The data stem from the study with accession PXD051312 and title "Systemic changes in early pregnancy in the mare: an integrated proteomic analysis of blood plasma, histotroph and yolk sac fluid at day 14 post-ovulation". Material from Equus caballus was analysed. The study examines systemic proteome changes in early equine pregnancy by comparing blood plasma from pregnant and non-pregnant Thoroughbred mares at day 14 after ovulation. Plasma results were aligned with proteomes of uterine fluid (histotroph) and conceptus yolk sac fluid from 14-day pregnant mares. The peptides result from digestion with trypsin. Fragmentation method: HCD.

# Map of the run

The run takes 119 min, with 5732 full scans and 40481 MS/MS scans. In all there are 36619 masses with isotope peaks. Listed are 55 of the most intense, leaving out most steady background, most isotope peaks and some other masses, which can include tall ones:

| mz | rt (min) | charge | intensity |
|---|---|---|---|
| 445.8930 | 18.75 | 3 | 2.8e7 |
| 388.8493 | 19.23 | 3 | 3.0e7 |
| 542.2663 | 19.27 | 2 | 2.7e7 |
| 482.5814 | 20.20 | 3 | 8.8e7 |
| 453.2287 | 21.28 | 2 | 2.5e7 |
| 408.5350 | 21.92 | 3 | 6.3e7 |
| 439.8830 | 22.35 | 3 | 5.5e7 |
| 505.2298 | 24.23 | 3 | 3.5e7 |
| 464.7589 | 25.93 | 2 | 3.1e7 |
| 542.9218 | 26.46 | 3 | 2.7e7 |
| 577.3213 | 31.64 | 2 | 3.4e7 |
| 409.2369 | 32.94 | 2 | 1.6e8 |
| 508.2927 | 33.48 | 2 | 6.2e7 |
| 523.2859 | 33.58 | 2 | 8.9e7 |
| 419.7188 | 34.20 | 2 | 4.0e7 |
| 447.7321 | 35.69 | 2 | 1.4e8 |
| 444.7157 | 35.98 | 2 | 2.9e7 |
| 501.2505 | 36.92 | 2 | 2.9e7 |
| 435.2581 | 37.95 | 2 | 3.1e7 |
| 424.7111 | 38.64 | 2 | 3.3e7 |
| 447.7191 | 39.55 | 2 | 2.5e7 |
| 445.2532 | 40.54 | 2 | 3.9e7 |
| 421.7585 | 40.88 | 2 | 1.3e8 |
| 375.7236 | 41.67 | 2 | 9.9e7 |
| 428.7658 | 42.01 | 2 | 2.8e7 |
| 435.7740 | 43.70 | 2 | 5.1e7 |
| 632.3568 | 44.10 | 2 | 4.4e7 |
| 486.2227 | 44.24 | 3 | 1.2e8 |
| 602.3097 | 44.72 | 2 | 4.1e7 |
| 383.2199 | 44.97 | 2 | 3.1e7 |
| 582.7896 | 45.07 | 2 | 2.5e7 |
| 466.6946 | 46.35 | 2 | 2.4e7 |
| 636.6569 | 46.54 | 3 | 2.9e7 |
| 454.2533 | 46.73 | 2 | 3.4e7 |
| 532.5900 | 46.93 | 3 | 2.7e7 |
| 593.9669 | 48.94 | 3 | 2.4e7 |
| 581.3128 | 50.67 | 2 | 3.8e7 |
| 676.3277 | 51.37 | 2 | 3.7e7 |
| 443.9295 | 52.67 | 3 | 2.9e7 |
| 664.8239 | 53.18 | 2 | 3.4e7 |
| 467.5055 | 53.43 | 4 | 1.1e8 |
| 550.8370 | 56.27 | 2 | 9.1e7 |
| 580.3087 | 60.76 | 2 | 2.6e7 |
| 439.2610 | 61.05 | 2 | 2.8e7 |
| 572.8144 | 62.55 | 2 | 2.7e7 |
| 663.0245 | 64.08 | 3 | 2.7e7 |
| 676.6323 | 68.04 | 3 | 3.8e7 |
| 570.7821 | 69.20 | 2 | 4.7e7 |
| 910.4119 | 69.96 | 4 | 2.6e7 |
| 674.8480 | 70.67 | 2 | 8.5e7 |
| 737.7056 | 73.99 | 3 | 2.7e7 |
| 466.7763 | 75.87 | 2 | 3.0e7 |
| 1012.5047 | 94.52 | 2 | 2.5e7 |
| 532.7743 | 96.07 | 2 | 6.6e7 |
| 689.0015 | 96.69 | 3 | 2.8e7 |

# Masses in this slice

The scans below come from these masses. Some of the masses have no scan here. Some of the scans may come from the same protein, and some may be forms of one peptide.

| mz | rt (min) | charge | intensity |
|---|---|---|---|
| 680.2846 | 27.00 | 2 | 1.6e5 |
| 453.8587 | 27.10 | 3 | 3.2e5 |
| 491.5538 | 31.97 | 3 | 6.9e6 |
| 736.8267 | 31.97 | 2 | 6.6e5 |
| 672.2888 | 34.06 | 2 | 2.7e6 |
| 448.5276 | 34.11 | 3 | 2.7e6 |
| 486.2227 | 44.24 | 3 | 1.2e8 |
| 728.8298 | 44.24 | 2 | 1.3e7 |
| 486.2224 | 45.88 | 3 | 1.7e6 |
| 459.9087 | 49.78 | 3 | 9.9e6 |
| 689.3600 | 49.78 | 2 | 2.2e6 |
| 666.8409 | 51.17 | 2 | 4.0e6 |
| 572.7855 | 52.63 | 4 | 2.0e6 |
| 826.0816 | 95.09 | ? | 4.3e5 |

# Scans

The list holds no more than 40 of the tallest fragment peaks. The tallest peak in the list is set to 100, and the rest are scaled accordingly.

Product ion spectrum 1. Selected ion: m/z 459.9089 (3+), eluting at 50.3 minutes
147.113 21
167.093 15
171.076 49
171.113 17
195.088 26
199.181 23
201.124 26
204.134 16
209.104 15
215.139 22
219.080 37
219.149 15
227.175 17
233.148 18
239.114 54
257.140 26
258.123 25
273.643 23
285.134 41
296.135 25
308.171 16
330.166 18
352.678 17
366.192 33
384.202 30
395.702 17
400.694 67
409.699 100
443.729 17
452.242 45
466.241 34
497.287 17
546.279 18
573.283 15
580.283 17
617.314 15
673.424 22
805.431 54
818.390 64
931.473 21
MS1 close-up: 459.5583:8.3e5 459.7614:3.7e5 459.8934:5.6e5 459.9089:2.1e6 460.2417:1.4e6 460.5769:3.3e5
Rank 1: THGIHASNIVDLT (confident, 99%)
From: a variant or close relative of Uterocalin (Q28388)
Fragment annotation:
147.113 21 none
167.093 15 internal-HG-CO
171.076 49 none
171.113 17 internal-GI
195.088 26 internal-HG
199.181 23 none
201.124 26 none
204.134 16 none
209.104 15 internal-HA
215.139 22 y2-H2O
219.080 37 none
219.149 15 none
227.175 17 none
233.148 18 y2
239.114 54 b2
257.140 26 none
258.123 25 none
273.643 23 b5^2
285.134 41 none
296.135 25 b3
308.171 16 internal-HGI
330.166 18 y3-H2O
352.678 17 b7^2
366.192 33 none
384.202 30 none
395.702 17 none
400.694 67 b8-H2O^2
409.699 100 b8^2
443.729 17 none
452.242 45 none
466.241 34 b9^2
497.287 17 none
546.279 18 b5
573.283 15 b11^2
580.283 17 none
617.314 15 b6
673.424 22 none
805.431 54 none
818.390 64 b8
931.473 21 b9

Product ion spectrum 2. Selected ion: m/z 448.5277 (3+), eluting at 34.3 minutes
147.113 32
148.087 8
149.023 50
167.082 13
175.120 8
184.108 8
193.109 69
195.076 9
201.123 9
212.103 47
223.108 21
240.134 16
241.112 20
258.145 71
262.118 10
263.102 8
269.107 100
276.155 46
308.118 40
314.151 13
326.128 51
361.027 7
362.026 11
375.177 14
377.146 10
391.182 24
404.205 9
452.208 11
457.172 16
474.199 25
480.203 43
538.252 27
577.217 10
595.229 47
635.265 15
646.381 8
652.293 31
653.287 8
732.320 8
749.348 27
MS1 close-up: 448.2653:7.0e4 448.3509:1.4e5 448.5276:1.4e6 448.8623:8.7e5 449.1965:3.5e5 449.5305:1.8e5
Rank 1: HMGPGDPNFDEK (confident, 99%)
From: Uterocalin (Q28388)
Fragment annotation:
147.113 32 y1
148.087 8 none
149.023 50 none
167.082 13 none
175.120 8 none
184.108 8 internal-PN-CO
193.109 69 none
195.076 9 none
201.123 9 none
212.103 47 internal-PN
223.108 21 none
240.134 16 none
241.112 20 a2
258.145 71 y2-H2O
262.118 10 internal-NF
263.102 8 internal-FD
269.107 100 b2
276.155 46 y2
308.118 40 b3-H2O
314.151 13 none
326.128 51 b3
361.027 7 none
362.026 11 none
375.177 14 y6^2
377.146 10 internal-NFD
391.182 24 y3
404.205 9 none
452.208 11 a5
457.172 16 none
474.199 25 internal-DPNF
480.203 43 b5
538.252 27 y4
577.217 10 b6-H2O
595.229 47 b6
635.265 15 y5-NH3
646.381 8 none
652.293 31 y5
653.287 8 none
732.320 8 y6-NH3
749.348 27 y6

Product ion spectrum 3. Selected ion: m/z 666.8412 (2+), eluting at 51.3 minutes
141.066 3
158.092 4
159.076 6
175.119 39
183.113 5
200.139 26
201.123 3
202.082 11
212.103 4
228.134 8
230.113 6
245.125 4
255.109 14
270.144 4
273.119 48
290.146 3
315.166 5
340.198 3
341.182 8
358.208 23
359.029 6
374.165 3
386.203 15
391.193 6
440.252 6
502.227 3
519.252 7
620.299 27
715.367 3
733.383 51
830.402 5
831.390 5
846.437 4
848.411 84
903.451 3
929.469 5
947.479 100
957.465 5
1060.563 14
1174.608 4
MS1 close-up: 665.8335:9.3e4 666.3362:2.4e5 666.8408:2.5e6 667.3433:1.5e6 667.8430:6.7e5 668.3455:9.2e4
Rank 1: ASNIVDLTQTDR (confident, 99%)
From: a variant or close relative of Uterocalin (Q28388)
Fragment annotation:
141.066 3 b2-H2O
158.092 4 y1-NH3
159.076 6 b2
175.119 39 y1
183.113 5 none
200.139 26 internal-NI-CO
201.123 3 none
202.082 11 internal-SN
212.103 4 internal-TQ-H2O
228.134 8 internal-NI
230.113 6 internal-TQ
245.125 4 a3
255.109 14 b3-H2O
270.144 4 none
273.119 48 b3
290.146 3 y2
315.166 5 internal-SNI
340.198 3 none
341.182 8 none
358.208 23 a4
359.029 6 none
374.165 3 y3-NH3
386.203 15 b4
391.193 6 y3
440.252 6 none
502.227 3 y4-NH3
519.252 7 y4
620.299 27 y5
715.367 3 y6-H2O
733.383 51 y6
830.402 5 y7-H2O
831.390 5 y7-NH3
846.437 4 none
848.411 84 y7
903.451 3 none
929.469 5 y8-H2O
947.479 100 y8
957.465 5 none
1060.563 14 y9
1174.608 4 y10

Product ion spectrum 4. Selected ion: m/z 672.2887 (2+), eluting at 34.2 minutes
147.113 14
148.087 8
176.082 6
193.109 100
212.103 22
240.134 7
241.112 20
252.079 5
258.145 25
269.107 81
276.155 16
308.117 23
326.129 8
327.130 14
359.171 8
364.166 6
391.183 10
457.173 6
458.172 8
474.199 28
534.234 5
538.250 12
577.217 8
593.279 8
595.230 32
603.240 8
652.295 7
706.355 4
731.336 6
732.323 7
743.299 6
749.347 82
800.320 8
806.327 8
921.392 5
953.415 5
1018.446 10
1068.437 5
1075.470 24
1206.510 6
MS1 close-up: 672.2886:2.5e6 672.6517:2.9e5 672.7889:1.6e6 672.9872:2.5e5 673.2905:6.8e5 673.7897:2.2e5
The same neutral mass as scan 2, in a different charge state and at about the same time. Shared peaks include that scan's b3, b6, y1, y2, y3, y4, y5 and y6.
Rank 1: HMGPGDPNFDEK (confident, 99%)
From: Uterocalin (Q28388)
Fragment annotation:
147.113 14 y1
148.087 8 none
176.082 6 none
193.109 100 none
212.103 22 internal-PN
240.134 7 none
241.112 20 a2
252.079 5 none
258.145 25 y2-H2O
269.107 81 b2
276.155 16 y2
308.117 23 b3-H2O
326.129 8 b3
327.130 14 internal-DPN
359.171 8 internal-PNF
364.166 6 none
391.183 10 y3
457.173 6 none
458.172 8 none
474.199 28 internal-DPNF
534.234 5 none
538.250 12 y4
577.217 8 b6-H2O
593.279 8 none
595.230 32 b6
603.240 8 internal-PNFDE
652.295 7 y5
706.355 4 none
731.336 6 y6-H2O
732.323 7 y6-NH3
743.299 6 none
749.347 82 y6
800.320 8 none
806.327 8 b8
921.392 5 y8
953.415 5 none
1018.446 10 y9
1068.437 5 none
1075.470 24 y10
1206.510 6 y11

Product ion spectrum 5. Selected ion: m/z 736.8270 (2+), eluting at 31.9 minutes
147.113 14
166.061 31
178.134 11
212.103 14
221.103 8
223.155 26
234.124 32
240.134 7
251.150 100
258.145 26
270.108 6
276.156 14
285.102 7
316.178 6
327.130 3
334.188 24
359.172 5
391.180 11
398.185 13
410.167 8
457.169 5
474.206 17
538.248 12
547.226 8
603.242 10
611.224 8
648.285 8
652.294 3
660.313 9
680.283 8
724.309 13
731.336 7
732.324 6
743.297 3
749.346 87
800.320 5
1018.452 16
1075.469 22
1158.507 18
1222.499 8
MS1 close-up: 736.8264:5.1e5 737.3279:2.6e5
Relative to scan 4, the neutral mass is about 129.08 Da heavier. Shared peaks include scan 4's y1, y2, y3, y4, y5, y6, y9 and y10. Moved by the same mass: scan 4's b2 to 398.185 (b3 here), b6 to 724.309 (b7 here).
Rank 1: LHM[+15.9949]GPGDPNFDEK (confident, 99%)
From: Uterocalin (Q28388)
Fragment annotation:
147.113 14 y1
166.061 31 none
178.134 11 none
212.103 14 internal-PN
221.103 8 none
223.155 26 a2
234.124 32 none
240.134 7 none
251.150 100 b2
258.145 26 y2-H2O
270.108 6 internal-PGD
276.156 14 y2
285.102 7 internal-HM[+15.9949]
316.178 6 none
327.130 3 internal-DPN
334.188 24 b3-CH4SO
359.172 5 internal-PNF
391.180 11 y3
398.185 13 b3
410.167 8 none
457.169 5 none
474.206 17 none
538.248 12 y4
547.226 8 none
603.242 10 y11-NH3^2
611.224 8 none
648.285 8 y12-CH4SO^2
652.294 3 y5
660.313 9 b7-CH4SO
680.283 8 y12^2
724.309 13 b7
731.336 7 y6-H2O
732.324 6 y6-NH3
743.297 3 none
749.346 87 y6
800.320 5 none
1018.452 16 y9
1075.469 22 y10
1158.507 18 y11-CH4SO
1222.499 8 y11

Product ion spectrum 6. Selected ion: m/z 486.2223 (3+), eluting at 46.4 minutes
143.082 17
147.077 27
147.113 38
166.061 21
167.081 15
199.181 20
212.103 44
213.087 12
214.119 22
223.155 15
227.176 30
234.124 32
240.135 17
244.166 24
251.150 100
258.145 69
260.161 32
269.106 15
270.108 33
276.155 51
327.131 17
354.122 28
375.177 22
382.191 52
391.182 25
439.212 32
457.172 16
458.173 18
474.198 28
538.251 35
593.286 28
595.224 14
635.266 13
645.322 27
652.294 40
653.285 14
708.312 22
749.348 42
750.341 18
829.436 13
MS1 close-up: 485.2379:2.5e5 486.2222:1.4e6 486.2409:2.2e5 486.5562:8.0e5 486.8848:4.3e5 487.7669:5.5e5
Against scan 5, the neutral mass is about 15.99 Da lighter. Shared peaks include scan 5's b2, y1, y2, y3, y4, y5 and y6. Moved by the same mass: that scan's b3 to 382.191, b7 to 708.312.
Rank 1: LHMGPGDPNFDEK (confident, 99%)
From: Uterocalin (Q28388)
Fragment annotation:
143.082 17 none
147.077 27 none
147.113 38 y1
166.061 21 none
167.081 15 none
199.181 20 none
212.103 44 internal-PN
213.087 12 internal-DP
214.119 22 none
223.155 15 a2
227.176 30 none
234.124 32 none
240.135 17 none
244.166 24 none
251.150 100 b2
258.145 69 y2-H2O
260.161 32 none
269.106 15 internal-HM
270.108 33 internal-PGD
276.155 51 y2
327.131 17 internal-DPN
354.122 28 none
375.177 22 y6^2
382.191 52 b3
391.182 25 y3
439.212 32 b4
457.172 16 none
458.173 18 none
474.198 28 internal-DPNF
538.251 35 y4
593.286 28 b6
595.224 14 none
635.266 13 y5-NH3
645.322 27 none
652.294 40 y5
653.285 14 none
708.312 22 b7
749.348 42 y6
750.341 18 none
829.436 13 none

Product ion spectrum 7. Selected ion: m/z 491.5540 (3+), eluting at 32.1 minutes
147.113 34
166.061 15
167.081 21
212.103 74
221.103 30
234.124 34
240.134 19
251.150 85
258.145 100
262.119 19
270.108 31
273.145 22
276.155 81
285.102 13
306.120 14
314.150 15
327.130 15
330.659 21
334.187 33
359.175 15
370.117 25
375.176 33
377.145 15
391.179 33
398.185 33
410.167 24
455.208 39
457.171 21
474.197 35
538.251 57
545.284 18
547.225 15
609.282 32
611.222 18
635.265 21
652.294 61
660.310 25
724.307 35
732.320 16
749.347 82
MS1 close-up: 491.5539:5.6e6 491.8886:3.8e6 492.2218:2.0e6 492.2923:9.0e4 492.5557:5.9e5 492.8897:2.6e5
Same neutral mass as scan 5, at another charge and at about the same time. Recurring here: that scan's b3, b7, y1, y2, y3, y4, y5 and y6.
Rank 1: LHM[+15.9949]GPGDPNFDEK (confident, 99%)
From: Uterocalin (Q28388)
Fragment annotation:
147.113 34 y1
166.061 15 none
167.081 21 none
212.103 74 internal-PN
221.103 30 none
234.124 34 internal-NF-CO
240.134 19 none
251.150 85 b2
258.145 100 y2-H2O
262.119 19 internal-NF
270.108 31 internal-PGD
273.145 22 none
276.155 81 y2
285.102 13 internal-HM[+15.9949]
306.120 14 none
314.150 15 none
327.130 15 internal-DPN
330.659 21 none
334.187 33 b3-CH4SO
359.175 15 none
370.117 25 none
375.176 33 y6^2
377.145 15 internal-NFD
391.179 33 y3
398.185 33 b3
410.167 24 none
455.208 39 b4
457.171 21 none
474.197 35 internal-DPNF
538.251 57 y4
545.284 18 b6-CH4SO
547.225 15 none
609.282 32 b6
611.222 18 none
635.265 21 y5-NH3
652.294 61 y5
660.310 25 b7-CH4SO
724.307 35 b7
732.320 16 y6-NH3
749.347 82 y6

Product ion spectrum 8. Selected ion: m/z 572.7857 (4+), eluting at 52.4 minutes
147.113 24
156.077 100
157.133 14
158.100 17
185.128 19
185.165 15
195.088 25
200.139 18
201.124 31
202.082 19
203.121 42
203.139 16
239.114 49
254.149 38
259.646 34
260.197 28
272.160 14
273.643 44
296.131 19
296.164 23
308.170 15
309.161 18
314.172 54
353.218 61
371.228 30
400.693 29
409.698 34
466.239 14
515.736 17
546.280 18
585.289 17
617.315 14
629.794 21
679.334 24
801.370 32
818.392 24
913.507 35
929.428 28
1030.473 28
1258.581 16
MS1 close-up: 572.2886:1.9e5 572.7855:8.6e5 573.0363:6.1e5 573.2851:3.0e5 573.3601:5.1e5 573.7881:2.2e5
Against scan 1, the neutral mass is about 910.41 Da heavier. Shared peaks include scan 1's b2, b3, b5, b5^2, b6, b8, b8^2 and b9^2.
Rank 1: THGIHASNIVDLTQTDRC[+57.0215]LH (confident, 99%)
From: a variant or close relative of Uterocalin (Q28388)
Fragment annotation:
147.113 24 none
156.077 100 y1
157.133 14 none
158.100 17 none
185.128 19 none
185.165 15 none
195.088 25 internal-HG
200.139 18 none
201.124 31 none
202.082 19 internal-SN
203.121 42 none
203.139 16 none
239.114 49 b2
254.149 38 none
259.646 34 none
260.197 28 none
272.160 14 none
273.643 44 b5^2
296.131 19 b3
296.164 23 none
308.170 15 internal-HGI
309.161 18 b6^2
314.172 54 none
353.218 61 none
371.228 30 none
400.693 29 b8-H2O^2
409.698 34 b8^2
466.239 14 b9^2
515.736 17 y8^2
546.280 18 b5
585.289 17 y4
617.315 14 b6
629.794 21 y10^2
679.334 24 y11^2
801.370 32 y6
818.392 24 b8
913.507 35 none
929.428 28 y7
1030.473 28 y8
1258.581 16 y10

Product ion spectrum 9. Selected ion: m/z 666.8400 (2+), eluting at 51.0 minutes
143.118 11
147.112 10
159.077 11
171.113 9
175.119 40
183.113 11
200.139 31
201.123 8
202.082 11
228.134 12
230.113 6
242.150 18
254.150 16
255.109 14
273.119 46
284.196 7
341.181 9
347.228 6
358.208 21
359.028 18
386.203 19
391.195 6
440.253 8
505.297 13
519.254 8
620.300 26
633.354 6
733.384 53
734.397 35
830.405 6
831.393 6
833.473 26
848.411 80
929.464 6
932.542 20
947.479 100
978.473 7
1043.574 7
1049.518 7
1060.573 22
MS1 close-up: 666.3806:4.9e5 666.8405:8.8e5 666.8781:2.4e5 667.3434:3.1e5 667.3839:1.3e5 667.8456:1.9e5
Same precursor as scan 3 and at about the same time. The peaks in common include scan 3's y1, y3, y4, y5, y6, y7, y8 and y9.
Rank 1: ASNIVDLTQTDR (confident, 99%)
From: a variant or close relative of Uterocalin (Q28388)
Fragment annotation:
143.118 11 none
147.112 10 none
159.077 11 b2
171.113 9 none
175.119 40 y1
183.113 11 none
200.139 31 internal-NI-CO
201.123 8 none
202.082 11 internal-SN
228.134 12 internal-NI
230.113 6 internal-TQ
242.150 18 none
254.150 16 none
255.109 14 b3-H2O
273.119 46 b3
284.196 7 none
341.181 9 none
347.228 6 none
358.208 21 a4
359.028 18 none
386.203 19 b4
391.195 6 y3
440.253 8 none
505.297 13 none
519.254 8 y4
620.300 26 y5
633.354 6 none
733.384 53 y6
734.397 35 none
830.405 6 y7-H2O
831.393 6 none
833.473 26 none
848.411 80 y7
929.464 6 y8-H2O
932.542 20 none
947.479 100 y8
978.473 7 none
1043.574 7 none
1049.518 7 none
1060.573 22 y9

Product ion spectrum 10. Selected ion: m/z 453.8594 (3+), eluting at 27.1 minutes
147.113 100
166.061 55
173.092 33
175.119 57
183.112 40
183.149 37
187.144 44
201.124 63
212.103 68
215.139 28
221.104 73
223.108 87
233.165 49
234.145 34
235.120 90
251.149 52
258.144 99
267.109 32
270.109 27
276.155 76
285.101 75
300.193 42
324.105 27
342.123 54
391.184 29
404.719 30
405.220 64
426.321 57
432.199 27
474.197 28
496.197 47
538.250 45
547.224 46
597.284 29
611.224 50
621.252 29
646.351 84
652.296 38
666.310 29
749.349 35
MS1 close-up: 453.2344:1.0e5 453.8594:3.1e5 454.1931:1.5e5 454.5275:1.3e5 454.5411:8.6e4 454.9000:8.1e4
Against scan 4, this peptide measures about 15.99 Da heavier. Recurring here: that scan's y1, y2, y3, y4, y5 and y6. Moved by the same mass: scan 4's b2 to 285.101, b3 to 342.123, b6 to 611.224.
Rank 1: HM[+15.9949]GPGDPNFDEK (confident, 98%)
From: Uterocalin (Q28388)
Fragment annotation:
147.113 100 y1
166.061 55 none
173.092 33 none
175.119 57 none
183.112 40 none
183.149 37 none
187.144 44 none
201.124 63 none
212.103 68 internal-GPG
215.139 28 none
221.104 73 b2-CH4SO
223.108 87 none
233.165 49 none
234.145 34 none
235.120 90 none
251.149 52 none
258.144 99 y2-H2O
267.109 32 none
270.109 27 internal-PGD
276.155 76 y2
285.101 75 b2
300.193 42 none
324.105 27 none
342.123 54 b3
391.184 29 y3
404.719 30 none
405.220 64 none
426.321 57 none
432.199 27 b5-CH4SO
474.197 28 internal-DPNF
496.197 47 b5
538.250 45 y4
547.224 46 b6-CH4SO
597.284 29 none
611.224 50 b6
621.252 29 none
646.351 84 none
652.296 38 y5
666.310 29 none
749.349 35 y6

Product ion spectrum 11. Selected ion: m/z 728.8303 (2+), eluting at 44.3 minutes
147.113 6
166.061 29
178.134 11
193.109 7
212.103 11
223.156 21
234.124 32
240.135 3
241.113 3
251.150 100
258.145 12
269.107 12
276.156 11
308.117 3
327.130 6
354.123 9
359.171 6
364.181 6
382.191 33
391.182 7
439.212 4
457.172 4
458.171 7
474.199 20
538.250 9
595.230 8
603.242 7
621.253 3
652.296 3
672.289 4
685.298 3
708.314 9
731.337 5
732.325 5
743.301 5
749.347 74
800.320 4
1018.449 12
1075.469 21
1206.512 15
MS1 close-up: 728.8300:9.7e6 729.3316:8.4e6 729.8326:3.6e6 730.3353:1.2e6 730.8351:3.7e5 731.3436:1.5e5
The same neutral mass as scan 6, in a different charge state, but 2 min earlier. Recurring here: scan 6's b4, b7, y1, y2, y3, y4, y5 and y6.
Rank 1: LHMGPGDPNFDEK (confident, 99%)
From: Uterocalin (Q28388)
Fragment annotation:
147.113 6 y1
166.061 29 none
178.134 11 none
193.109 7 none
212.103 11 internal-PN
223.156 21 a2
234.124 32 none
240.135 3 none
241.113 3 internal-HM-CO
251.150 100 b2
258.145 12 y2-H2O
269.107 12 internal-HM
276.156 11 y2
308.117 3 none
327.130 6 internal-DPN
354.123 9 none
359.171 6 internal-PNF
364.181 6 b3-H2O
382.191 33 b3
391.182 7 y3
439.212 4 b4
457.172 4 none
458.171 7 none
474.199 20 internal-DPNF
538.250 9 y4
595.230 8 none
603.242 7 internal-PNFDE
621.253 3 none
652.296 3 y5
672.289 4 y12^2
685.298 3 none
708.314 9 b7
731.337 5 y6-H2O
732.325 5 y6-NH3
743.301 5 none
749.347 74 y6
800.320 4 none
1018.449 12 y9
1075.469 21 y10
1206.512 15 y11

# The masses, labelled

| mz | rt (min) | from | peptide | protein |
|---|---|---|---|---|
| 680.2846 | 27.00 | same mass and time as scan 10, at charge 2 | HM[+15.9949]GPGDPNFDEK | Uterocalin (Q28388) |
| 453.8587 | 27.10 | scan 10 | HM[+15.9949]GPGDPNFDEK | Uterocalin (Q28388) |
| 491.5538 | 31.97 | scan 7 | LHM[+15.9949]GPGDPNFDEK | Uterocalin (Q28388) |
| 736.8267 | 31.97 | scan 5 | LHM[+15.9949]GPGDPNFDEK | Uterocalin (Q28388) |
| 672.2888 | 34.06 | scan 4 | HMGPGDPNFDEK | Uterocalin (Q28388) |
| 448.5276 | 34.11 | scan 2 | HMGPGDPNFDEK | Uterocalin (Q28388) |
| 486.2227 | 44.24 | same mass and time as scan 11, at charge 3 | LHMGPGDPNFDEK | Uterocalin (Q28388) |
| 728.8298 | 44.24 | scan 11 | LHMGPGDPNFDEK | Uterocalin (Q28388) |
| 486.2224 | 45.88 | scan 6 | LHMGPGDPNFDEK | Uterocalin (Q28388) |
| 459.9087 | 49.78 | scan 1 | THGIHASNIVDLT | a variant or close relative of Uterocalin (Q28388) |
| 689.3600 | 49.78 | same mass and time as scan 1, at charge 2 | THGIHASNIVDLT | a variant or close relative of Uterocalin (Q28388) |
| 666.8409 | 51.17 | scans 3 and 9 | ASNIVDLTQTDR | a variant or close relative of Uterocalin (Q28388) |
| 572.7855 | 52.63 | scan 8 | THGIHASNIVDLTQTDRC[+57.0215]LH | a variant or close relative of Uterocalin (Q28388) |
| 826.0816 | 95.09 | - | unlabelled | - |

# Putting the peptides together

- Scans 1, 2, 3, 4, 5, 6, 7, 8, 9, 10 and 11: 5 peptides of Uterocalin (Q28388) or of its close relatives.